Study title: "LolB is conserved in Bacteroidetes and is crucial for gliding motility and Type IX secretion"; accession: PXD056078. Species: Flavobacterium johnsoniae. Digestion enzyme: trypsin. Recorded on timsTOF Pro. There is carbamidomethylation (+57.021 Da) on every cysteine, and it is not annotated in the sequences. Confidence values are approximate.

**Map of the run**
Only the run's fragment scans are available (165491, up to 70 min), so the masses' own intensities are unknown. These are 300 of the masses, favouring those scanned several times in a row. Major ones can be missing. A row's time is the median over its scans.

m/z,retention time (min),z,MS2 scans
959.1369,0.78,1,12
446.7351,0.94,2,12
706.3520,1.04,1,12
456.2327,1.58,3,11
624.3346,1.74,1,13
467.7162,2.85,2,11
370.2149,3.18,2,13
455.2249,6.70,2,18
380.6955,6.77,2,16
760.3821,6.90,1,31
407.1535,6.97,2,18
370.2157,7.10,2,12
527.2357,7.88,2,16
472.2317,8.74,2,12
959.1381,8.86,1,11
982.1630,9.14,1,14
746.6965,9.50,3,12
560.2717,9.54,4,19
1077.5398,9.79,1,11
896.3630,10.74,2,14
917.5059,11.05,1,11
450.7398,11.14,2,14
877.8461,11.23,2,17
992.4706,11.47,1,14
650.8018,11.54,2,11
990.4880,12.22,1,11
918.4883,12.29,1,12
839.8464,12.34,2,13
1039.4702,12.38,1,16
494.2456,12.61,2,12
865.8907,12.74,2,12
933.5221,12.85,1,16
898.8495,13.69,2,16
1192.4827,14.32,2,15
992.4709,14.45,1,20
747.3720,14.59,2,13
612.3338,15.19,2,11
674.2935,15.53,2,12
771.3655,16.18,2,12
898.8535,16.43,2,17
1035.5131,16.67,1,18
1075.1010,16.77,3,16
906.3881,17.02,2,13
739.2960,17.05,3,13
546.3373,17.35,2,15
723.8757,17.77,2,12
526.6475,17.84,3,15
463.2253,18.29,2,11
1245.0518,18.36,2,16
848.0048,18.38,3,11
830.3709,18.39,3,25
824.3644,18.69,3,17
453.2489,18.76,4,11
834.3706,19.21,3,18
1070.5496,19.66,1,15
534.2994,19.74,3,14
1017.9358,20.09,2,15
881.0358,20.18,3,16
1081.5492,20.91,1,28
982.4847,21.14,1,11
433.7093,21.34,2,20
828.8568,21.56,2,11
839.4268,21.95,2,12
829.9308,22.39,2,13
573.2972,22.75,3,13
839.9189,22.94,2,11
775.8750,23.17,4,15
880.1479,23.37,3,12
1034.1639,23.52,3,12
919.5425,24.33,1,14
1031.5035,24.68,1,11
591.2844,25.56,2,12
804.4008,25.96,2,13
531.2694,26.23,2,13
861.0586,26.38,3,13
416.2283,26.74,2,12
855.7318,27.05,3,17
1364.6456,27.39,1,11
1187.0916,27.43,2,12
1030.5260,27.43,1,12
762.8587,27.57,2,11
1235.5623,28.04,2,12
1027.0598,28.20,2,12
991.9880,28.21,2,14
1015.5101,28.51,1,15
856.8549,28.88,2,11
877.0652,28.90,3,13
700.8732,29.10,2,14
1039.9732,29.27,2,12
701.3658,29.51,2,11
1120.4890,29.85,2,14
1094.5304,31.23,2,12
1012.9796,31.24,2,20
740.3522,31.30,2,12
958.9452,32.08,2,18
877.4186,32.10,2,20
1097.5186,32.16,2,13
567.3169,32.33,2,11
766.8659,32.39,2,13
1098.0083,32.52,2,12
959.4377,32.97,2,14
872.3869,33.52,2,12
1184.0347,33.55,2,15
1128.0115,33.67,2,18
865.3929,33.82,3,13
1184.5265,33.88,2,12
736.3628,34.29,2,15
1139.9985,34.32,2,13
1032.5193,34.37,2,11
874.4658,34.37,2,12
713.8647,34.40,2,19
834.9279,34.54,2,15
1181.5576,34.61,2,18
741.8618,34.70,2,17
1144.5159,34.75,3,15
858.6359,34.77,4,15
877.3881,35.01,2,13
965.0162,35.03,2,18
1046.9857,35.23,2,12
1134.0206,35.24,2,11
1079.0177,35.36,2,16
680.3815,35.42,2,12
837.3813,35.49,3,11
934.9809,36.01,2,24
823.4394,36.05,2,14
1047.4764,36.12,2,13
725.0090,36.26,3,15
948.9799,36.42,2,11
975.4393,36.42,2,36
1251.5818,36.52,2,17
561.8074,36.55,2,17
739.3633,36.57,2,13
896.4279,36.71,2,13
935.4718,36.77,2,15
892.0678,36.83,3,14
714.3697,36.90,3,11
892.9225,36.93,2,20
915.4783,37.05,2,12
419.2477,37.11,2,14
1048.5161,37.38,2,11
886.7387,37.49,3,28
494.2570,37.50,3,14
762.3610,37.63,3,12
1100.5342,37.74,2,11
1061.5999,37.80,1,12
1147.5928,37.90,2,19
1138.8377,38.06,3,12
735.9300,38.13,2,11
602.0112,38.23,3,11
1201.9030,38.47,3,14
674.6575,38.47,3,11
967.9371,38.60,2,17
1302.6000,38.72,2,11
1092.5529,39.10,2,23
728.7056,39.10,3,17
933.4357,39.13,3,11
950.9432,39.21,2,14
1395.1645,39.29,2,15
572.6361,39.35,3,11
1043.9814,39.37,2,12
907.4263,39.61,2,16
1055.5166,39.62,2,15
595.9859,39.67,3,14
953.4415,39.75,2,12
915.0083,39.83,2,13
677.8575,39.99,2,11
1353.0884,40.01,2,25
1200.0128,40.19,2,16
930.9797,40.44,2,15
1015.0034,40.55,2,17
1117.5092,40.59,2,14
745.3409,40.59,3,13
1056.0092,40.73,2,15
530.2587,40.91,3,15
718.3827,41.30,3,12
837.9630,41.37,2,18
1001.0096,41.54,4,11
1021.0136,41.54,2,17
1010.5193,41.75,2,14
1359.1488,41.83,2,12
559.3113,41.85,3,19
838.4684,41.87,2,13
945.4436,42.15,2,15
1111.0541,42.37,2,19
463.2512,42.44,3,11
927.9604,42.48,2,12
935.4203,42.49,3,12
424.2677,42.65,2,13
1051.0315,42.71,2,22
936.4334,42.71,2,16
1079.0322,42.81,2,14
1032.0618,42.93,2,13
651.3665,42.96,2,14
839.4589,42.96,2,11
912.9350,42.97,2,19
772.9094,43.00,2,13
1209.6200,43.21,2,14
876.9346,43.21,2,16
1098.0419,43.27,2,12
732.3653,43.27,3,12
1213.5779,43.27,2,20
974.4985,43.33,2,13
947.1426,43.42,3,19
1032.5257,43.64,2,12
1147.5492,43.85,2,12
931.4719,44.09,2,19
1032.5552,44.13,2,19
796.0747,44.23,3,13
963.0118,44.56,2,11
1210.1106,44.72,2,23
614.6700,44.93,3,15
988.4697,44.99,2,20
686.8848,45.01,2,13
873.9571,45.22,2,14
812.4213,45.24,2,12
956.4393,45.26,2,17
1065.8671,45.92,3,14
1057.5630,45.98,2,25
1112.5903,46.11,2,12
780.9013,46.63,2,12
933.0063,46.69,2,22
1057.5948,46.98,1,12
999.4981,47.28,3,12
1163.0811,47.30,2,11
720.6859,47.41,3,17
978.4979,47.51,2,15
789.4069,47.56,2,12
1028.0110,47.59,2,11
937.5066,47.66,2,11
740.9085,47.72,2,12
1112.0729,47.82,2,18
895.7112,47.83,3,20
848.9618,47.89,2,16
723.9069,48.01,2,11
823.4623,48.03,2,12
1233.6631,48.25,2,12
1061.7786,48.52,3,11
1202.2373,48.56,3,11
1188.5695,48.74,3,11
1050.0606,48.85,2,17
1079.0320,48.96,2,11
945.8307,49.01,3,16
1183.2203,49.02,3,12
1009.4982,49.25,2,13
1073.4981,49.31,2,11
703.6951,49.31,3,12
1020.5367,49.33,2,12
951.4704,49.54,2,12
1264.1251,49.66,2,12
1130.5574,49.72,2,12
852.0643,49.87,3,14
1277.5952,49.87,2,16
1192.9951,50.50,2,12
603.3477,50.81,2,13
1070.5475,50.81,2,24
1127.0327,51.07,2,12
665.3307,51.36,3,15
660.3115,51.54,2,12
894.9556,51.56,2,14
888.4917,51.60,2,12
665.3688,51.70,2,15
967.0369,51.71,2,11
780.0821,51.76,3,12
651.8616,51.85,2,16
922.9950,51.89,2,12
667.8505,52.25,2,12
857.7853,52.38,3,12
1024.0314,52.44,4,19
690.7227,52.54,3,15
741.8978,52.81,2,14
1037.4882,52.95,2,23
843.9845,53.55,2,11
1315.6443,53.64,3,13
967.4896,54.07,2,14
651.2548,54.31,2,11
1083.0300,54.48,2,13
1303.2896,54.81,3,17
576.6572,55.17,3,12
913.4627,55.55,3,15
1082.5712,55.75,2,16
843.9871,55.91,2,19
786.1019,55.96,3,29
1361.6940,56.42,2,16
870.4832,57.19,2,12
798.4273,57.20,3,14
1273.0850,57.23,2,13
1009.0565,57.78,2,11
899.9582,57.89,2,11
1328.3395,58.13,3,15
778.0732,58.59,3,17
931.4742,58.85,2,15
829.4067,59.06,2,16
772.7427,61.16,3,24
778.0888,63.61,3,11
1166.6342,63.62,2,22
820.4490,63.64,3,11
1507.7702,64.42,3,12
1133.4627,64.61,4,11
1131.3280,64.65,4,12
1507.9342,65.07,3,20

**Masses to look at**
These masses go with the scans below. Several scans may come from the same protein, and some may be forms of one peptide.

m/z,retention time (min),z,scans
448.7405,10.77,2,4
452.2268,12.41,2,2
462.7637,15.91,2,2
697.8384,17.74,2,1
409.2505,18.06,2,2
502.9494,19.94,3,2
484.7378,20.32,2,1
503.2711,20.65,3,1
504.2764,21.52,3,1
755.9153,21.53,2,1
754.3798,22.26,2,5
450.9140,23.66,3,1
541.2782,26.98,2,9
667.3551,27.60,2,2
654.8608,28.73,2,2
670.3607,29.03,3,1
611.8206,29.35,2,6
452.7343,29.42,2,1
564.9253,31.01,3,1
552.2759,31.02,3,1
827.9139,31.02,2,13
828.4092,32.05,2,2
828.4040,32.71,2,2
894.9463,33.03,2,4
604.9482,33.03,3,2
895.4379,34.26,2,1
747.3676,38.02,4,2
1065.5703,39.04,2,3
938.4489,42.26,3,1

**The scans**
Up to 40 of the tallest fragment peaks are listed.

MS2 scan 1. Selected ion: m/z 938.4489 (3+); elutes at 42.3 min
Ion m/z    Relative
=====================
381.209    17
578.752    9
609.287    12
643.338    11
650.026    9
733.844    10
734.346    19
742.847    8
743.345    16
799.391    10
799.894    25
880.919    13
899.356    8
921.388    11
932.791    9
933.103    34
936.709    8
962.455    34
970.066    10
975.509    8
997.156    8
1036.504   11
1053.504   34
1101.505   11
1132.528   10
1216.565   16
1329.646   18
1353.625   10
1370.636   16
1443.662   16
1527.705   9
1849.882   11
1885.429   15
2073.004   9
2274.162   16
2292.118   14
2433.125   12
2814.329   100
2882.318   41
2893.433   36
Assigned peaks: {"y3+ +FSK": 381.209, "y9+": 1053.504, "y10+ +Y": 1216.565, "y11+ +L": 1329.646, "y12+ +N": 1443.662, "b6+": 643.338, "b11++": 578.752, "b13+ +IT": 1370.636, "b14++ +N": 742.847, "b15++ +L": 799.391, "b16++ +Y": 880.919, "b22+": 2433.125, "y13-NH3+": 1527.705, "b13-NH3+": 1353.625, "b14-H2O++": 733.844, "b14-NH3++": 734.346}
Potential peptides:
1. IADNTKPDGEDITNLYQNN[-17.0265]GYLFSK (0.15)
2. IADNTKPDGEDITNLYQN[-17.0265]NGYLFSK (0.15)
3. IADNTKPDGEDITNLYQ[-17.0265]NNGYLFSK (0.05)
4. something unlisted (0.65)
From: Surface antigen (D15) (Fjoh_1690, A5FJ90), if the peptide is right

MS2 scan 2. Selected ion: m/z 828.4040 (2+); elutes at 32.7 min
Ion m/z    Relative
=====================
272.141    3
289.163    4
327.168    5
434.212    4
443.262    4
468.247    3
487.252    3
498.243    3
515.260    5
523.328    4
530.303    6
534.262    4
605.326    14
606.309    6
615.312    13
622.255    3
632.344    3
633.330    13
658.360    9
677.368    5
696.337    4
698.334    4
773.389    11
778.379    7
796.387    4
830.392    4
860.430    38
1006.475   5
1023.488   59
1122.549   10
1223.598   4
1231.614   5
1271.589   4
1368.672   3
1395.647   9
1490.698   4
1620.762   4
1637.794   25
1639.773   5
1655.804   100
Assigned peaks: {"y2+ +NR": 289.163, "y4+ +QL": 530.303, "y5+ +Q": 658.360, "y6+ +D": 773.389, "y7+ +S": 860.430, "y8+ +Y": 1023.488, "y9+ +V": 1122.549, "y10+ +T": 1223.598, "y12+ +GN[+0.9840]": 1395.647, "y12++": 698.334, "b5+": 534.262, "b6+ +V": 633.330, "b7+ +Y": 796.387, "y8-NH3+": 1006.475, "y13-H2O+": 1490.698, "b6-H2O+": 615.312, "b7-H2O+": 778.379, "a6+": 605.326, "p+": 1655.804}
Potential peptides:
1. FLGN[+0.9840]TVYSDQQLNR (0.98)
From: Surface antigen (D15) (Fjoh_1690, A5FJ90)

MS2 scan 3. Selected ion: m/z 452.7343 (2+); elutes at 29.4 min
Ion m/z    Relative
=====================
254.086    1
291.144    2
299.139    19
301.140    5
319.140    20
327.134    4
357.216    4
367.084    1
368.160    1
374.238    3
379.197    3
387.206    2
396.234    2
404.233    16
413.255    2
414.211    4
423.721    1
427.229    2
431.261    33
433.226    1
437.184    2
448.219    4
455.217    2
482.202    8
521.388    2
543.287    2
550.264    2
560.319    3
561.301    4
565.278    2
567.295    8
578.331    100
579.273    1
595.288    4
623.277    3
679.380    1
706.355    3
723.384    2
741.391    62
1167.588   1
Assigned peaks: {"y3+ +NIK": 374.238, "y4+ +G": 431.261, "y5+ +F": 578.331, "y6+ +Y": 741.391, "b2+ +YY": 327.134, "y3-NH3+": 357.216, "y5-NH3+": 561.301, "a2+": 299.139, "FGN internal": 319.140, "YFG internal": 368.160, "YFGN internal": 482.202}
Potential peptides:
1. YYFGNIK (0.99)
From: Surface antigen (D15) (Fjoh_1690, A5FJ90)

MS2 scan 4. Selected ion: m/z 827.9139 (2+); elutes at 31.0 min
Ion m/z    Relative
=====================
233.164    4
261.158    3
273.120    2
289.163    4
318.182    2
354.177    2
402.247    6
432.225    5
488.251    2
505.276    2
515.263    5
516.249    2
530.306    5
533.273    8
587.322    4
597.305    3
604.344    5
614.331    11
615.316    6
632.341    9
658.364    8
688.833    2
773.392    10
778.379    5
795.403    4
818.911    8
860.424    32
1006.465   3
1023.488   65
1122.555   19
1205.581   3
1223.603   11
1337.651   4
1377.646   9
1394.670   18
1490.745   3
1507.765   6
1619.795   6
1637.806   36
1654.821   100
Compared with scan 2, the neutral mass is about 0.98 Da lighter. Shared peaks include that scan's y2+, y4+, y5+, y6+, y7+, y8+, y9+ and y10+. Moved by the same mass: that scan's b5+ to 533.273, b6+ to 632.341, b7+ to 795.403, y12+ to 1394.670.
Assigned peaks: {"y2+ +NR": 289.163, "y3+ +L": 402.247, "y4+ +Q": 530.306, "y5+ +Q": 658.364, "y6+ +D": 773.392, "y7+ +S": 860.424, "y8+ +Y": 1023.488, "y9+ +V": 1122.555, "y10+ +T": 1223.603, "y11+ +N": 1337.651, "y12+ +G": 1394.670, "y13+ +L": 1507.765, "b2+ +FL": 261.158, "b3+ +G": 318.182, "b4+ +N": 432.225, "b5+ +T": 533.273, "b6+ +V": 632.341, "b7+ +Y": 795.403, "y8-NH3+": 1006.465, "y12-NH3+": 1377.646, "y12-H2O++": 688.833, "b5-H2O+": 515.263, "b5-NH3+": 516.249, "b6-H2O+": 614.331, "b6-NH3+": 615.316, "b7-NH3+": 778.379, "a2+": 233.164, "a5+": 505.276, "a6+": 604.344, "p-H2O++": 818.911, "p+": 1654.821, "GNT internal": 273.120}
Potential peptides:
1. FLGNTVYSDQQLNR (0.99)
From: Surface antigen (D15) (Fjoh_1690, A5FJ90)

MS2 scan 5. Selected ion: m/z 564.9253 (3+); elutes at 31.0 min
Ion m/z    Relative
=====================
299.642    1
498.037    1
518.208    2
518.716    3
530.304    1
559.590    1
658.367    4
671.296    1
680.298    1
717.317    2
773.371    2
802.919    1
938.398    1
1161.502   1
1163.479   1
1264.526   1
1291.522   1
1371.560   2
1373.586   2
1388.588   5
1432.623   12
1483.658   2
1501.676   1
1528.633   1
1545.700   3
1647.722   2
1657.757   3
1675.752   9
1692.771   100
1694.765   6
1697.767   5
Assigned peaks: {"y4+": 530.304, "y5+ +Q": 658.367, "y12+": 1432.623, "y13+ +L": 1545.700, "b10+": 1163.479, "b11+ +Q": 1291.522, "p+": 1692.771}
Potential peptides:
1. FLGNTVYSDQQLNR, carrying a calcium ion in place of two protons (+37.947 Da) at an undetermined site (0.40)
2. something unlisted (0.60)
From: Surface antigen (D15) (Fjoh_1690, A5FJ90), if the peptide is right

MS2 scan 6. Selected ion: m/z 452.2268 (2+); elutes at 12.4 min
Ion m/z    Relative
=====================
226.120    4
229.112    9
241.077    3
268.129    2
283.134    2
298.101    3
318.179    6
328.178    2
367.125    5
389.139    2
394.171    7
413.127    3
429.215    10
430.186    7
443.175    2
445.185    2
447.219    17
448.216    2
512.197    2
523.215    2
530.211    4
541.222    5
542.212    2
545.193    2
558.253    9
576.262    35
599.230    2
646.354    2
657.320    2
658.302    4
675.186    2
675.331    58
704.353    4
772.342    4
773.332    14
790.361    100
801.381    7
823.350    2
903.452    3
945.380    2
Assigned peaks: {"y3+ +GNK": 318.179, "y4+ +E": 447.219, "y5+ +E": 576.262, "y6+ +V": 675.331, "y7+ +D": 790.361, "y4-H2O+": 429.215, "y5-H2O+": 558.253, "y6-H2O+": 657.320, "y6-NH3+": 658.302, "y7-H2O+": 772.342, "y7-NH3+": 773.332}
Potential peptides:
1. IDVEEGNK (0.99)
From: Surface antigen (D15) (Fjoh_1690, A5FJ90)

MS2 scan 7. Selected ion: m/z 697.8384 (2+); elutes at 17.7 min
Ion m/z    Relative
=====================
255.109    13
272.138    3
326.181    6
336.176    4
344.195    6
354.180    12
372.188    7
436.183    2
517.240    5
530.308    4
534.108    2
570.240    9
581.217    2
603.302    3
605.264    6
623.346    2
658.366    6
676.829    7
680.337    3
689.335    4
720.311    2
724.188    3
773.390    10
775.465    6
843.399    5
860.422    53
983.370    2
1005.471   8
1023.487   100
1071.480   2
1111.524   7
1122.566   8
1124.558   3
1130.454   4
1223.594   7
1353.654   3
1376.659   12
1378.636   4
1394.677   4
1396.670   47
Against scan 4, this peptide measures about 260.15 Da lighter. Shared peaks include scan 4's y4+, y5+, y6+, y7+, y8+, y9+ and y10+. Moved by the same mass: scan 4's b6+ to 372.188 (b4+ here).
Assigned peaks: {"y4+": 530.308, "y5+ +Q": 658.366, "y6+ +D": 773.390, "y7+ +S": 860.422, "y8+ +Y": 1023.487, "y9+ +V": 1122.566, "y10+ +T": 1223.594, "b4+": 372.188, "y2-NH3+": 272.138, "y7-NH3+": 843.399, "y8-H2O+": 1005.471, "y10-H2O++": 603.302, "b3-H2O+": 255.109, "b4-H2O+": 354.180, "b5-H2O+": 517.240, "b6-NH3+": 605.264, "a4+": 344.195}
Potential peptides:
1. GNTVYSDQQLNR (0.99)
From: Surface antigen (D15) (Fjoh_1690, A5FJ90)

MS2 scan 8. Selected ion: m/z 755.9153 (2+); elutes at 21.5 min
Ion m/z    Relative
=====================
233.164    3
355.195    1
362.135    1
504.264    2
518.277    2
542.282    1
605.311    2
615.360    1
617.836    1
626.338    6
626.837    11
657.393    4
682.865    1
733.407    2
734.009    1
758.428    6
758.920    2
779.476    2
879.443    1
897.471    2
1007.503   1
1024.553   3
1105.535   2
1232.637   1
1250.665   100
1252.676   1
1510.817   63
Assigned peaks: {"y4+": 504.264, "y5+ +T": 605.311, "y6+ +K": 733.407, "y8+ +KY": 1024.553, "y10+ +PE": 1250.665, "b5+": 615.360, "b11++": 682.865, "y7-NH3+": 879.443, "y10-H2O+": 1232.637, "b9-NH3+": 1105.535, "a2+": 233.164, "p+": 1510.817, "PEK internal": 355.195}
Potential peptides:
1. FIPEKYKTDLEK (0.99)
From: Surface antigen (D15) (Fjoh_1690, A5FJ90)

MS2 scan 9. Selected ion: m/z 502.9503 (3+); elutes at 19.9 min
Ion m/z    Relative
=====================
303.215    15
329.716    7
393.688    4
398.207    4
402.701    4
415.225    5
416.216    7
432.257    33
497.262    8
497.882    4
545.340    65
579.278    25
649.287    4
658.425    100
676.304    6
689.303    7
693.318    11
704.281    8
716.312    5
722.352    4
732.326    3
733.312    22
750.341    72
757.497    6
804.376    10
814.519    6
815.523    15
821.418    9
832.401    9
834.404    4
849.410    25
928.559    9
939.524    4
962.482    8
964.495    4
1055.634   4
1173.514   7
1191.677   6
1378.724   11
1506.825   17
Assigned peaks: {"y2+ +KR": 303.215, "y3+ +E": 432.257, "y4+ +L": 545.340, "y5+ +L": 658.425, "y5++": 329.716, "y6+ +V": 757.497, "y7+ +G": 814.519, "y8+ +N": 928.559, "y12+": 1378.724, "b4+": 416.216, "b5+ +Y": 579.278, "b6+ +N": 693.318, "b7+ +G": 750.341, "b8+ +V": 849.410, "y3-NH3+": 415.225, "b4-H2O+": 398.207, "b7-H2O+": 732.326, "b7-NH3+": 733.312, "a7+": 722.352, "a8+": 821.418, "p+": 1506.825}
Potential peptides:
1. KGETYNGVLLEKR (0.99)
From: Surface antigen (D15) (Fjoh_1690, A5FJ90)

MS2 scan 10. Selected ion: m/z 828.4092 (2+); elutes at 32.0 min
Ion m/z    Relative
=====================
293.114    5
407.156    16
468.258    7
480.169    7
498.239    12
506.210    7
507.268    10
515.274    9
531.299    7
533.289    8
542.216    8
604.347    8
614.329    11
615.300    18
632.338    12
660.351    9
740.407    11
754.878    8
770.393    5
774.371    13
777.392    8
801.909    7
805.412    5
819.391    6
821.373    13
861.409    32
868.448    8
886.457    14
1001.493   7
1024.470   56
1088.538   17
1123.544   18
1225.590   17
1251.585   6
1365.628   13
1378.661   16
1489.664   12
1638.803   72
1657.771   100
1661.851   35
Relative to scan 4, this peptide measures about 0.99 Da heavier. Recurring here: that scan's b6+. Moved by the same mass: that scan's y4+ to 531.299, y6+ to 774.371, y7+ to 861.409, y8+ to 1024.470, y9+ to 1123.544.
Assigned peaks: {"y4+": 531.299, "y6+ +DQ": 774.371, "y7+ +S": 861.409, "y8+ +Y": 1024.470, "y9+ +V": 1123.544, "y13++": 754.878, "b6+": 632.338, "b6-H2O+": 614.329, "b7-H2O+": 777.392, "a6+": 604.347, "p-H2O++": 819.391}
Potential peptides:
1. FLGNTVYSDQQLN[+0.9840]R (0.55)
2. FLGNTVYSDQQ[+0.9840]LNR (0.30)
3. FLGNTVYSDQ[+0.9840]QLNR (0.05)
From: Surface antigen (D15) (Fjoh_1690, A5FJ90)

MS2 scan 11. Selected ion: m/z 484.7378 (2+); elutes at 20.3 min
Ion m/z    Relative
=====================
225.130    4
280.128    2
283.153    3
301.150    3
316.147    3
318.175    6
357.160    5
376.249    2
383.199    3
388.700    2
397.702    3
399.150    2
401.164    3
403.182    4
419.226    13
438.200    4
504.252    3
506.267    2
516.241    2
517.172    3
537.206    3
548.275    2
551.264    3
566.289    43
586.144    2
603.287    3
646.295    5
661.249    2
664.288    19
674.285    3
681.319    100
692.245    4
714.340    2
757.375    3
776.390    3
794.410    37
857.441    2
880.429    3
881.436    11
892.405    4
Assigned peaks: {"y3+ +GNK": 318.175, "y4+ +T": 419.226, "y5+ +F": 566.289, "y6+ +D": 681.319, "y7+ +I": 794.410, "y7++": 397.702, "y8+ +S": 881.436, "b4+": 403.182, "y3-NH3+": 301.150, "y5-H2O+": 548.275, "y6-NH3+": 664.288, "y7-H2O+": 776.390, "y7-H2O++": 388.700, "SID internal": 316.147}
Potential peptides:
1. SSIDFTGNK (0.99)
From: Surface antigen (D15) (Fjoh_1690, A5FJ90)

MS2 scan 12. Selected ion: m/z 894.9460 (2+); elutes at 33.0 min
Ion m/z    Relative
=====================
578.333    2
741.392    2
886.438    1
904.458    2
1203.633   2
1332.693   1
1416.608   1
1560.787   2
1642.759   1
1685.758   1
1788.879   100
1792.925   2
Assigned peaks: {"y5+": 578.333, "y6+ +Y": 741.392, "y7+ +Y": 904.458, "y10+ +GNK": 1203.633, "y13+ +VEE": 1560.787, "b14+": 1642.759, "p-NH3++": 886.438, "p+": 1788.879}
Potential peptides:
1. IDVEEGNKYYFGNIK (0.90)
From: Surface antigen (D15) (Fjoh_1690, A5FJ90)

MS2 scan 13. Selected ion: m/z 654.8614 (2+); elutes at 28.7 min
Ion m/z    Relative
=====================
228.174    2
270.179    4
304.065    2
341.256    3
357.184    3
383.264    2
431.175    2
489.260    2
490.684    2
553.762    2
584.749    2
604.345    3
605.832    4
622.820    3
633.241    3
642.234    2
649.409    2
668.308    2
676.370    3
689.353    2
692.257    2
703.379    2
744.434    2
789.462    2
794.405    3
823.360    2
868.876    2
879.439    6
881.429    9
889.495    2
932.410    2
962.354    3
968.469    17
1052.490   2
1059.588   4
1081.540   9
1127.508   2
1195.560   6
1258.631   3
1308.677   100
Assigned peaks: {"y7+": 794.405, "y8+ +S": 881.429, "y9+ +S": 968.469, "y10+ +I": 1081.540, "b2+ +VK": 228.174, "b3+ +I": 341.256}
Potential peptides:
1. VKISSIDFTGNK (0.90)
From: Surface antigen (D15) (Fjoh_1690, A5FJ90)

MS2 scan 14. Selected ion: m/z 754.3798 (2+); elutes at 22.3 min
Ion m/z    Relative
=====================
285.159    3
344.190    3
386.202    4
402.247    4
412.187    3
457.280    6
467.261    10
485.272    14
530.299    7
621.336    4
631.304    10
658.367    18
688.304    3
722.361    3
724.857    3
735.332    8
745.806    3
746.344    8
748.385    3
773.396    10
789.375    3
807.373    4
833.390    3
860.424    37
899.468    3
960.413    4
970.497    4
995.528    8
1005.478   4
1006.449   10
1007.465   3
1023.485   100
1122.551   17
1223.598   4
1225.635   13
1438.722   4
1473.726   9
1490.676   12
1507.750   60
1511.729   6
Against scan 7, this peptide measures about 113.08 Da heavier. Recurring here: that scan's y4+, y5+, y6+, y7+, y8+, y9+ and y10+. Shifted by that mass: that scan's b4+ to 485.272 (b5+ here).
Assigned peaks: {"y3+ +LNR": 402.247, "y4+ +Q": 530.299, "y5+ +Q": 658.367, "y6+ +D": 773.396, "y7+ +S": 860.424, "y8+ +Y": 1023.485, "y9+ +V": 1122.551, "y10+ +T": 1223.598, "b3+ +LGN": 285.159, "b4+ +T": 386.202, "b5+ +V": 485.272, "y8-H2O+": 1005.478, "y8-NH3+": 1006.449, "b5-H2O+": 467.261, "b6-NH3+": 631.304, "a5+": 457.280, "p+": 1507.750}
Potential peptides:
1. LGNTVYSDQQLNR (0.99)
From: Surface antigen (D15) (Fjoh_1690, A5FJ90)

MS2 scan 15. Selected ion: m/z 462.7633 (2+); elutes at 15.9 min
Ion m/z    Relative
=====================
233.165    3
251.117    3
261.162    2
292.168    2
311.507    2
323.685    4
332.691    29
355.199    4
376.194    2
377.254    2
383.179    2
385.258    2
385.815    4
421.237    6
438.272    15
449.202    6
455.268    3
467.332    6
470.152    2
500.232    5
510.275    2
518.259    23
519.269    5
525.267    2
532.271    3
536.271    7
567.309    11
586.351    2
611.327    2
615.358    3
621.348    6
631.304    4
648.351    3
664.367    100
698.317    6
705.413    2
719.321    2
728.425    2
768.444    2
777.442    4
Assigned peaks: {"y3+ +KYK": 438.272, "y4+ +E": 567.309, "y5+ +P": 664.367, "y5++": 332.691, "y6+ +I": 777.442, "b2+ +FI": 261.162, "b5+ +PEK": 615.358, "y2-H2O+": 292.168, "y3-NH3+": 421.237, "y5-H2O++": 323.685, "a2+": 233.165, "PEK internal": 355.199, "PEKY internal": 518.259}
Potential peptides:
1. FIPEKYK (0.99)
From: Surface antigen (D15) (Fjoh_1690, A5FJ90)

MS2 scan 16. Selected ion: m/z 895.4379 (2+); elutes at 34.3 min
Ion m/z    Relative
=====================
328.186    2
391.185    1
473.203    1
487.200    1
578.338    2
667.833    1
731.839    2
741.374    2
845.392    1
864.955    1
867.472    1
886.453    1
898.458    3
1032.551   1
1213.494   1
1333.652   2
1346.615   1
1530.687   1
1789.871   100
Assigned peaks: {"y5+": 578.338, "y8+ +KYY": 1032.551, "y11+ +EGN[+0.9840]": 1333.652, "y12++ +E": 731.839, "b3+ +IDV": 328.186, "b13+": 1530.687, "p+": 1789.871}
Potential peptides:
1. IDVEEGN[+0.9840]KYYFGNIK (0.85)
2. something unlisted (0.15)
From: Surface antigen (D15) (Fjoh_1690, A5FJ90)

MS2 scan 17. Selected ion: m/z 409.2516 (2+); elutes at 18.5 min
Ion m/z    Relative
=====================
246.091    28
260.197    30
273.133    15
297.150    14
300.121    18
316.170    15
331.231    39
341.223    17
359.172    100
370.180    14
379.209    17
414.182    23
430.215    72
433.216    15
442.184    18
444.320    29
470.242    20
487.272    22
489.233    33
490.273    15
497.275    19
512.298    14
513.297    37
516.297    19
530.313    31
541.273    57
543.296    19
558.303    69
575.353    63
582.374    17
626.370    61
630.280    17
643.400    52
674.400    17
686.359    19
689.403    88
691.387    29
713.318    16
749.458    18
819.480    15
Assigned peaks: {"y2+ +IK": 260.197, "y3+ +A": 331.231, "y4+ +L": 444.320, "y5+ +M": 575.353, "y6+ +N": 689.403, "b4+": 487.272, "b5+ +A": 558.303, "b4-NH3+": 470.242, "b5-NH3+": 541.273, "a5+": 530.313, "MLA internal": 316.170, "NML internal": 359.172, "NMLA internal": 430.215}
Potential peptides:
1. KNMLAIK (0.99)
From: Surface antigen (D15) (Fjoh_1690, A5FJ90)

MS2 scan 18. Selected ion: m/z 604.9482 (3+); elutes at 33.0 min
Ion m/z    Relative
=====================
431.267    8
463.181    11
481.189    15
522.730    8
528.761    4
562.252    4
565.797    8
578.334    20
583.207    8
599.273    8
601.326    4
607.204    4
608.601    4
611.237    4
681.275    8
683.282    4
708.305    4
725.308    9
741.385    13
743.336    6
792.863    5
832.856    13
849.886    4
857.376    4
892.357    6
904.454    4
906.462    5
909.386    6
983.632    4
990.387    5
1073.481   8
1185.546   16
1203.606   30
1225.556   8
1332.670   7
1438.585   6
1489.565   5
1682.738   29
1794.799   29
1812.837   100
Compared with scan 12, this peptide measures about 23.95 Da heavier. Shared peaks include that scan's y5+, y6+ and y7+.
Assigned peaks: {"y4+": 431.267, "y5+ +F": 578.334, "y6+ +Y": 741.385, "y7+ +Y": 904.454, "y10+ +GNK": 1203.606, "y11+ +E": 1332.670, "y12++ +E[+23.9581]": 743.336, "y13++ +V": 792.863, "b4+": 481.189, "b8+": 909.386, "y14-NH3+": 1682.738, "b4-H2O+": 463.181, "b8-NH3+": 892.357, "b11-NH3++": 683.282, "p-NH3+++": 599.273, "p+": 1812.837}
Potential peptides:
1. IDVEEGNKYYFGNIK + an aluminium ion in place of three protons (+23.958 Da) (site open) (0.90)
From: Surface antigen (D15) (Fjoh_1690, A5FJ90)

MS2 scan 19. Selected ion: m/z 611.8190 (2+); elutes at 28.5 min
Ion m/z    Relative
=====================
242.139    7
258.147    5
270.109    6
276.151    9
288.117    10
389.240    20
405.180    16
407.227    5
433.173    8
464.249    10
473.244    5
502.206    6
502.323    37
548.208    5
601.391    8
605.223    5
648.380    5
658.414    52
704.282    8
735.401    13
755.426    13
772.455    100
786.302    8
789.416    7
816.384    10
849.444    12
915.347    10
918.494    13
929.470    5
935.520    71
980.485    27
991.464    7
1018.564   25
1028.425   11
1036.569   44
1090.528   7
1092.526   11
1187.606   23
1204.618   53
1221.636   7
Assigned peaks: {"y2+ +EK": 276.151, "y3+ +L": 389.240, "y4+ +L": 502.323, "y5+ +V": 601.391, "y6+ +G": 658.414, "y7+ +N": 772.455, "y8+ +Y": 935.520, "y9+ +T": 1036.569, "b3+ +GET": 288.117, "y2-H2O+": 258.147, "y7-NH3+": 755.426, "y8-NH3+": 918.494, "y9-H2O+": 1018.564, "b3-H2O+": 270.109, "b4-H2O+": 433.173, "b6-NH3+": 605.223, "b7-NH3+": 704.282, "b8-H2O+": 816.384, "b9-H2O+": 929.470}
Potential peptides:
1. GETYNGVLLEK (0.99)
From: Surface antigen (D15) (Fjoh_1690, A5FJ90)
Probable second peptide in the scan: IQMNSAIGPYK [z=2] - y3+ 407.227, y4+ 464.249, y7+ 735.401, y8+ 849.444, y9+ 980.485

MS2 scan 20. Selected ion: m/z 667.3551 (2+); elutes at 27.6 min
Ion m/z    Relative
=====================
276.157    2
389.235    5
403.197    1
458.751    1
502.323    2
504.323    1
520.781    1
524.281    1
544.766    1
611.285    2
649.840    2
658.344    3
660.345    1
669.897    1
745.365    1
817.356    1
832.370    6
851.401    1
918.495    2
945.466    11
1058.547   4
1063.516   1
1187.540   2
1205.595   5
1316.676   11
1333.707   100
Assigned peaks: {"y2+ +EK": 276.157, "y3+ +L": 389.235, "y4+ +L": 502.323, "y8+": 918.495, "y11+ +GET": 1205.595, "b8+": 832.370, "b9+ +L": 945.466, "b10+ +L": 1058.547, "b10-H2O++": 520.781, "p-H2O++": 658.344}
Potential peptides:
1. KGETYN[-17.0265]GVLLEK (0.35)
2. something unlisted (0.65)
From: Surface antigen (D15) (Fjoh_1690, A5FJ90), if the peptide is right

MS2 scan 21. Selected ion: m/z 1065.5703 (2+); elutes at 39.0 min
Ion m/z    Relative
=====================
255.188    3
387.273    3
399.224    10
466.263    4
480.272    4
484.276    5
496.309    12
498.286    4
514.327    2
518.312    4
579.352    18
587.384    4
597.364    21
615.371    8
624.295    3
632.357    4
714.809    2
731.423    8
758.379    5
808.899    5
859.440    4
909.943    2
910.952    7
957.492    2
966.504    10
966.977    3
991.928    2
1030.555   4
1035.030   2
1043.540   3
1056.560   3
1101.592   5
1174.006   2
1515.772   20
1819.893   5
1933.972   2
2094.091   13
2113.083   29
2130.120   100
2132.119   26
Assigned peaks: {"y3+ +LVR": 387.273, "y4+ +M": 518.312, "y5+ +N": 632.357, "y6+ +V": 731.423, "y9+ +GNQ": 1030.555, "y10+ +A": 1101.592, "y14+": 1515.772, "y14++": 758.379, "y15++ +T": 808.899, "y16++ +T": 859.440, "y17++ +T": 909.943, "y18++ +I": 966.504, "b5+": 514.327, "b6+ +T": 615.371, "y18-H2O++": 957.492, "b5-H2O+": 496.309, "b6-H2O+": 597.364, "p-H2O++": 1056.560, "p+": 2130.120}
Potential peptides:
1. VVITTTPDTTAGNQVNMLVR (0.99)
From: Surface antigen (D15) (Fjoh_1690, A5FJ90)

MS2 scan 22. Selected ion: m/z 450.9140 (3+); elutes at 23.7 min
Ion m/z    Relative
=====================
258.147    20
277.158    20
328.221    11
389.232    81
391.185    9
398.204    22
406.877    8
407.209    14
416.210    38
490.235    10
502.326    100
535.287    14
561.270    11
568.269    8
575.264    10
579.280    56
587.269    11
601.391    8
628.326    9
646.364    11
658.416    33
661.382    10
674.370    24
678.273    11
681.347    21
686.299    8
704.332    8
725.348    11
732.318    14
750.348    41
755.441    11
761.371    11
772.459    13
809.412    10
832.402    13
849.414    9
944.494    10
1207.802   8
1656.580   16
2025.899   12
Against scan 19, this peptide measures about 128.10 Da heavier. Recurring here: scan 19's y4+, y5+, y6+ and y7+.
Assigned peaks: {"y4+": 502.326, "y5+ +V": 601.391, "y6+ +G": 658.416, "y7+ +N": 772.459, "b5+": 579.280, "b7+ +NG": 750.348, "b8+ +V": 849.414, "y2-H2O+": 258.147, "b4-H2O+": 398.204, "b5-H2O+": 561.270, "b9-H2O+": 944.494}
Potential peptides:
1. KGETYNGVLLEK (0.99)
From: Surface antigen (D15) (Fjoh_1690, A5FJ90)

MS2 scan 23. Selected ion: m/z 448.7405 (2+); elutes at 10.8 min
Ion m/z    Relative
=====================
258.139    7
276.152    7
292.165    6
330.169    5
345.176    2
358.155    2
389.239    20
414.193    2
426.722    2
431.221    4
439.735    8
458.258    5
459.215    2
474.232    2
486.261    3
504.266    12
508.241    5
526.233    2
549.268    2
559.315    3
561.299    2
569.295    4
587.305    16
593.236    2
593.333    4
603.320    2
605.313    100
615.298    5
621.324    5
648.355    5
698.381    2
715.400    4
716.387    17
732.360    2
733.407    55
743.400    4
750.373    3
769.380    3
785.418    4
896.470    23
Against scan 8, the neutral mass is about 614.35 Da lighter. Shared peaks include scan 8's y4+, y5+ and y6+.
Assigned peaks: {"y2+ +EK": 276.152, "y3+ +L": 389.239, "y4+ +D": 504.266, "y5+ +T": 605.313, "y6+ +K": 733.407, "b2+ +YK": 292.165, "b4+ +TD": 508.241, "b5+ +L": 621.324, "b6+ +E": 750.373, "y5-H2O+": 587.305, "y6-H2O+": 715.400, "y6-NH3+": 716.387, "b6-H2O+": 732.360, "a5+": 593.333, "p-H2O++": 439.735, "p+": 896.470, "KTD internal": 345.176, "KTDL internal": 458.258}
Potential peptides:
1. YKTDLEK (0.99)
From: Surface antigen (D15) (Fjoh_1690, A5FJ90)

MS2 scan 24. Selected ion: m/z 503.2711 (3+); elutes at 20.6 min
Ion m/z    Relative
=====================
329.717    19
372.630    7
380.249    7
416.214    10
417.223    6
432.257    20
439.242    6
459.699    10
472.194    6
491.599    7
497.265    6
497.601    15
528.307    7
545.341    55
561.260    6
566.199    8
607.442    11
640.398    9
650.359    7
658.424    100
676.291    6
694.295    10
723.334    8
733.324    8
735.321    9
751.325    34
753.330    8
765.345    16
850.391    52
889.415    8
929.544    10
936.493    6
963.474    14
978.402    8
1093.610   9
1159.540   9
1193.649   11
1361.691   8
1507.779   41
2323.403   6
Relative to scan 9, this peptide measures about 0.96 Da heavier. Shared peaks include scan 9's b4+, y3+, y4+, y5+ and y5++. Shifted by that mass: scan 9's b6+ to 694.295, b8+ to 850.391.
Assigned peaks: {"y3+ +EKR": 432.257, "y4+ +L": 545.341, "y5+ +L": 658.424, "y5++": 329.717, "y8+ +N[+0.9840]GV": 929.544, "y10+ +TY": 1193.649, "b4+": 416.214, "b6+ +YN[+0.9840]": 694.295, "b7+ +G": 751.325, "b8+ +V": 850.391, "b9+ +L": 963.474, "y4-NH3+": 528.307, "y12-H2O+": 1361.691, "b5-H2O+": 561.260, "b6-H2O+": 676.291, "b7-H2O+": 733.324, "a7+": 723.334, "p-H2O+++": 497.265, "p-NH3+++": 497.601}
Potential peptides:
1. KGETYN[+0.9840]GVLLEKR (0.90)
From: Surface antigen (D15) (Fjoh_1690, A5FJ90)

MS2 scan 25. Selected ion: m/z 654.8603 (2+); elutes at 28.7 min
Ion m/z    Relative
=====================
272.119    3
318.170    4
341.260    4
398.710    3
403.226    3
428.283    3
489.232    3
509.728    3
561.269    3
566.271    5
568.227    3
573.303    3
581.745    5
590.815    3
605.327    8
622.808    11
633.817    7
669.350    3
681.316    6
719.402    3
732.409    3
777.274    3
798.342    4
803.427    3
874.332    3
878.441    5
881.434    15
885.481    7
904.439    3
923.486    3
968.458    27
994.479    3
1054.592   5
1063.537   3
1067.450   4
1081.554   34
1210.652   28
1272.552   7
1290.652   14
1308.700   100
The same precursor as scan 13 and at about the same time. The peaks in common include that scan's b3+, y8+, y9+ and y10+.
Assigned peaks: {"y6+": 681.316, "y8+ +SI": 881.434, "y9+ +S": 968.458, "y10+ +I": 1081.554, "y11++ +K": 605.327, "b3+ +VKI": 341.260, "b4+ +S": 428.283, "y10-H2O+": 1063.537, "b11-NH3++": 573.303}
Potential peptides:
1. VKISSIDFTGNK (0.90)
From: Surface antigen (D15) (Fjoh_1690, A5FJ90)

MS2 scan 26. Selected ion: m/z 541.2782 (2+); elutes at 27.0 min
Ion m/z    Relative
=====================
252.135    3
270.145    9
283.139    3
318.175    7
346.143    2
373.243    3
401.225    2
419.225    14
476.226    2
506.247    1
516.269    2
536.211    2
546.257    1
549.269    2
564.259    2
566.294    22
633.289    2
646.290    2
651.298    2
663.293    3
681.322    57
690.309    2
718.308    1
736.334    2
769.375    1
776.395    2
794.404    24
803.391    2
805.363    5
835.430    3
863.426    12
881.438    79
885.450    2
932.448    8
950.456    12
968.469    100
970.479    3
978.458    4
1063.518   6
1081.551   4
Relative to scan 11, the neutral mass is about 113.08 Da heavier. Recurring here: that scan's y3+, y4+, y5+, y6+, y7+ and y8+. Shifted by that mass: scan 11's b4+ to 516.269 (b5+ here).
Assigned peaks: {"y3+ +GNK": 318.175, "y4+ +T": 419.225, "y5+ +F": 566.294, "y6+ +D": 681.322, "y7+ +I": 794.404, "y8+ +S": 881.438, "y9+ +S": 968.469, "b5+": 516.269, "y5-NH3+": 549.269, "y7-H2O+": 776.395, "y8-H2O+": 863.426, "y9-H2O+": 950.456, "y9-NH3++": 476.226, "b3-H2O+": 270.145, "b8-H2O+": 803.391, "p+": 1081.551}
Potential peptides:
1. ISSIDFTGNK (0.99)
From: Surface antigen (D15) (Fjoh_1690, A5FJ90)

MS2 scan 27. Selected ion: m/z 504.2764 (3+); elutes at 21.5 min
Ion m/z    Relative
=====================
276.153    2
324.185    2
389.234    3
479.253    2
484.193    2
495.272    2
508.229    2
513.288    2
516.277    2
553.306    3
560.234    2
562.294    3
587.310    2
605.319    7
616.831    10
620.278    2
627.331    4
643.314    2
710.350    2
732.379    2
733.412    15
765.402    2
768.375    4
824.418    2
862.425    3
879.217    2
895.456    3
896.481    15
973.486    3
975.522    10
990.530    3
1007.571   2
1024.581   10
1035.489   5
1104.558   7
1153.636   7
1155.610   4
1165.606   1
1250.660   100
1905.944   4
The same neutral mass as scan 8, in a different charge state and at about the same time. The peaks in common include that scan's y5+, y6+ and y10+.
Assigned peaks: {"y2+ +EK": 276.153, "y3+ +L": 389.234, "y5+ +TD": 605.319, "y6+ +K": 733.412, "y7+ +Y": 896.481, "y8+ +K": 1024.581, "y9+ +E": 1153.636, "y10+ +P": 1250.660, "b8+": 1007.571, "y5-H2O+": 587.310, "y10-H2O++": 616.831, "b8-NH3+": 990.530, "b8-H2O++": 495.272, "b9-H2O+": 1104.558}
Potential peptides:
1. FIPEKYKTDLEK (0.99)
From: Surface antigen (D15) (Fjoh_1690, A5FJ90)

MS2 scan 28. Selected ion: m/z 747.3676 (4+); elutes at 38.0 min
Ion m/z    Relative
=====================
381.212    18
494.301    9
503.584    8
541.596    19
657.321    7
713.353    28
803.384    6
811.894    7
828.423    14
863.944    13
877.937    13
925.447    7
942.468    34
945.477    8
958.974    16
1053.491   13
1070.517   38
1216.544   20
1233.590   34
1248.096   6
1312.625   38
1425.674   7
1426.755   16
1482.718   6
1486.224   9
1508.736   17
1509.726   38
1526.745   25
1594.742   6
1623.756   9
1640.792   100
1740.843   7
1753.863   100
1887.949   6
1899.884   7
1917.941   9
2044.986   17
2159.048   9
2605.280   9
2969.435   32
Assigned peaks: {"y3+ +FSK": 381.212, "y4+ +L": 494.301, "y7+ +NGY": 828.423, "y8+ +N": 942.468, "y9+ +Q": 1070.517, "y10+ +Y": 1233.590, "b12+": 1312.625, "b13+ +I": 1425.674, "b13++": 713.353, "b14+ +T": 1526.745, "b15+ +N": 1640.792, "b16+ +L": 1753.863, "b17++ +Y": 958.974, "b18+ +Q": 2044.986, "b19+ +N": 2159.048, "y8-NH3+": 925.447, "y9-NH3+": 1053.491, "y10-NH3+": 1216.544, "b14-H2O+": 1508.736, "b14-NH3+": 1509.726, "b15-NH3+": 1623.756, "b15-H2O++": 811.894, "b17-NH3+": 1899.884}
Potential peptides:
1. RIADNTKPDGEDITNLYQNNGYLFSK (0.90)
From: Surface antigen (D15) (Fjoh_1690, A5FJ90)

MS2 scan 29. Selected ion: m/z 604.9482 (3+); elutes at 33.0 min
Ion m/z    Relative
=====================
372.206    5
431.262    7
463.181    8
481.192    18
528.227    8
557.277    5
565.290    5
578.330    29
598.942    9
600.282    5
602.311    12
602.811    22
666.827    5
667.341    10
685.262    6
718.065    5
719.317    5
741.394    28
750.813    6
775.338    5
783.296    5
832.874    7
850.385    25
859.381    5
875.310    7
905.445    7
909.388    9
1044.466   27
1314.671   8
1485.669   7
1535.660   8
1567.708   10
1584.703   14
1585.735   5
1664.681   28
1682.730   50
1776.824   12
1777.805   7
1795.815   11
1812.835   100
Same precursor as scan 18 and at about the same time. Recurring here: that scan's b4+, b8+, y4+, y5+ and y6+.
Assigned peaks: {"y4+": 431.262, "y5+ +F": 578.330, "y6+ +Y": 741.394, "y10++": 602.311, "y11++ +E": 666.827, "y12+ +E[+23.9581]": 1485.669, "y13+ +V": 1584.703, "y14++ +D": 850.385, "b4+": 481.192, "b8+": 909.388, "y9-NH3++": 565.290, "y11-H2O+": 1314.671, "y13-NH3+": 1567.708, "y14-NH3+": 1682.730, "b4-H2O+": 463.181, "b9-NH3++": 528.227, "b13-H2O+": 1535.660, "p-H2O+++": 598.942, "p+": 1812.835}
Potential peptides:
1. IDVEEGNKYYFGNIK, carrying an aluminium ion in place of three protons (+23.958 Da) at an undetermined site (0.90)
From: Surface antigen (D15) (Fjoh_1690, A5FJ90)

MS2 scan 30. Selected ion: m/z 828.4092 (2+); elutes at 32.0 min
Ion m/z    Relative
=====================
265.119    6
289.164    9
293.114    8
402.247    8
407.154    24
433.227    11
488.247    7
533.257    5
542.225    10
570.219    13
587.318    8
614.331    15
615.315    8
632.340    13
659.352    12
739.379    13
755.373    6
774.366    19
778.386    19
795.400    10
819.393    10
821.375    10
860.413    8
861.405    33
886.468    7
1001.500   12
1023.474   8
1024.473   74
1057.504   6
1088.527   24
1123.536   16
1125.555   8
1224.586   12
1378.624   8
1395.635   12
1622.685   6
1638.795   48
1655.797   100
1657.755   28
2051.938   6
Relative to scan 4, the neutral mass is about 0.99 Da heavier. Recurring here: that scan's b6+, b7+, y2+ and y3+. Shifted by that mass: that scan's y5+ to 659.352, y6+ to 774.366, y7+ to 861.405, y8+ to 1024.473, y9+ to 1123.536.
Assigned peaks: {"y2+ +NR": 289.164, "y3+ +L": 402.247, "y5+ +QQ[+0.9840]": 659.352, "y6+ +D": 774.366, "y7+ +S": 861.405, "y8+ +Y": 1024.473, "y9+ +V": 1123.536, "y10+ +T": 1224.586, "y12+ +GN": 1395.635, "b6+": 632.340, "b7+ +Y": 795.400, "y12-NH3+": 1378.624, "b6-H2O+": 614.331, "b6-NH3+": 615.315, "b7-NH3+": 778.386, "p-H2O++": 819.393, "p+": 1655.797}
Potential peptides:
1. FLGNTVYSDQQ[+0.9840]LNR (0.50)
2. FLGNTVYSDQ[+0.9840]QLNR (0.45)
From: Surface antigen (D15) (Fjoh_1690, A5FJ90)

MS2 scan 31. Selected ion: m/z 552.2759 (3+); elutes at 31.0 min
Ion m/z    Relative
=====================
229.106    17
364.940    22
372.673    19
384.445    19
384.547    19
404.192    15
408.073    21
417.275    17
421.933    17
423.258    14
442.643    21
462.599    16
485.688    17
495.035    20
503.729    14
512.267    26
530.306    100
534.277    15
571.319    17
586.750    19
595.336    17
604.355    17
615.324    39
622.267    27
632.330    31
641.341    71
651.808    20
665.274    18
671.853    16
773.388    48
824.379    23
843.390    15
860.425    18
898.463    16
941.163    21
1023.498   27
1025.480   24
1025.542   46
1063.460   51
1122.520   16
The same neutral mass as scan 4, at another charge and at about the same time. Shared peaks include scan 4's b6+, y4+, y6+, y7+ and y8+.
Assigned peaks: {"y4+": 530.306, "y6+ +DQ": 773.388, "y7+ +S": 860.425, "y8+ +Y": 1023.498, "b6+": 632.330, "y5-NH3+": 641.341, "y7-NH3+": 843.390, "y8-NH3++": 503.729, "b6-NH3+": 615.324}
Potential peptides:
1. FLGNTVYSDQQLNR (0.90)
From: Surface antigen (D15) (Fjoh_1690, A5FJ90)

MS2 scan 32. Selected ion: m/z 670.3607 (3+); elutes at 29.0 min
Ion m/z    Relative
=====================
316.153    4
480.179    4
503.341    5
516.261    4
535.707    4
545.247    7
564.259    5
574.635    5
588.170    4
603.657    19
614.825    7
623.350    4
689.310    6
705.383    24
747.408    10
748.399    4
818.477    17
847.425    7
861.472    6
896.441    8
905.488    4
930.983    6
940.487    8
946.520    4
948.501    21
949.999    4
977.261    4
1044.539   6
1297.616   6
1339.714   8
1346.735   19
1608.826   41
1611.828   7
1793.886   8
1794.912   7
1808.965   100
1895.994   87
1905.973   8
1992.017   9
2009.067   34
Compared with scan 26, this peptide measures about 927.52 Da heavier. Shared peaks include scan 26's b5+. Moved by the same mass: scan 26's y4+ to 1346.735 (y12+ here), y6+ to 1608.826 (y14+ here), y8+ to 1808.965 (y16+ here), y9+ to 1895.994 (y17+ here).
Assigned peaks: {"y6+": 705.383, "y7+ +L": 818.477, "y8+ +Q": 946.520, "y11++ +GNK": 623.350, "y12+ +T": 1346.735, "y13++ +F": 747.408, "y14+ +D": 1608.826, "y15++ +I": 861.472, "y16+ +S": 1808.965, "y16+++": 603.657, "y17+ +S": 1895.994, "y17++": 948.501, "b5+": 516.261, "y11-NH3++": 614.825, "p+": 2009.067, "SID internal": 316.153}
Potential peptides:
1. ISSIDFTGNKQLSDSKLR (0.99)
From: Surface antigen (D15) (Fjoh_1690, A5FJ90)

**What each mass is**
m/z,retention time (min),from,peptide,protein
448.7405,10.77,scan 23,YKTDLEK,Surface antigen (D15) (A5FJ90)
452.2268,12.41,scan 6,IDVEEGNK,Surface antigen (D15) (A5FJ90)
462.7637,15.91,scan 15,FIPEKYK,Surface antigen (D15) (A5FJ90)
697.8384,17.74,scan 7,GNTVYSDQQLNR,Surface antigen (D15) (A5FJ90)
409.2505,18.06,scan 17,KNMLAIK,Surface antigen (D15) (A5FJ90)
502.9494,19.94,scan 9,KGETYNGVLLEKR,Surface antigen (D15) (A5FJ90)
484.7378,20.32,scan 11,SSIDFTGNK,Surface antigen (D15) (A5FJ90)
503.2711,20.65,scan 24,KGETYN[+0.9840]GVLLEKR,Surface antigen (D15) (A5FJ90)
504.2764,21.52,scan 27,FIPEKYKTDLEK,Surface antigen (D15) (A5FJ90)
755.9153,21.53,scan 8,FIPEKYKTDLEK,Surface antigen (D15) (A5FJ90)
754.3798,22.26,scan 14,LGNTVYSDQQLNR,Surface antigen (D15) (A5FJ90)
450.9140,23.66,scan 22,KGETYNGVLLEK,Surface antigen (D15) (A5FJ90)
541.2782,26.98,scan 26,ISSIDFTGNK,Surface antigen (D15) (A5FJ90)
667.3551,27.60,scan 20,KGETYN[-17.0265]GVLLEK (only a guess),"Surface antigen (D15) (A5FJ90), if the peptide is right"
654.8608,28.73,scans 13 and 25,VKISSIDFTGNK,Surface antigen (D15) (A5FJ90)
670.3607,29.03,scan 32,ISSIDFTGNKQLSDSKLR,Surface antigen (D15) (A5FJ90)
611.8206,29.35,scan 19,GETYNGVLLEK,Surface antigen (D15) (A5FJ90)
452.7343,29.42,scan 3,YYFGNIK,Surface antigen (D15) (A5FJ90)
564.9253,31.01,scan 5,"FLGNTVYSDQQLNR and a calcium ion in place of two protons (+37.947 Da), position not fixed by the fragments (only a guess)","Surface antigen (D15) (A5FJ90), if the peptide is right"
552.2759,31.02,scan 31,FLGNTVYSDQQLNR,Surface antigen (D15) (A5FJ90)
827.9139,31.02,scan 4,FLGNTVYSDQQLNR,Surface antigen (D15) (A5FJ90)
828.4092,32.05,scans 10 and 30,FLGNTVYSDQQLN[+0.9840]R (site uncertain),Surface antigen (D15) (A5FJ90)
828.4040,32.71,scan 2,FLGN[+0.9840]TVYSDQQLNR,Surface antigen (D15) (A5FJ90)
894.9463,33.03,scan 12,IDVEEGNKYYFGNIK,Surface antigen (D15) (A5FJ90)
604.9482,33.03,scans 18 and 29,"IDVEEGNKYYFGNIK plus an aluminium ion in place of three protons (+23.958 Da), site not determined",Surface antigen (D15) (A5FJ90)
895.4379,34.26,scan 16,IDVEEGN[+0.9840]KYYFGNIK,Surface antigen (D15) (A5FJ90)
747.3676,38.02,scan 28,RIADNTKPDGEDITNLYQNNGYLFSK,Surface antigen (D15) (A5FJ90)
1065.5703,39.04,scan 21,VVITTTPDTTAGNQVNMLVR,Surface antigen (D15) (A5FJ90)
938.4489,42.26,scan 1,IADNTKPDGEDITNLYQNN[-17.0265]GYLFSK (only a guess),"Surface antigen (D15) (A5FJ90), if the peptide is right"

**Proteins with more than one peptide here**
- Scans 2, 3, 4, 6, 7, 8, 9, 10, 11, 12, 13, 14, 15, 16, 17, 18, 19, 21, 22, 23, 24, 25, 26, 27, 28, 29, 30, 31 and 32: 19 peptides of Surface antigen (D15) (Fjoh_1690, A5FJ90). These scans cover residues 167-186, 193-212, 232-243, 269-304 and 310-347 of its 900 residues. Scans 1, 5 and 20 may belong here too.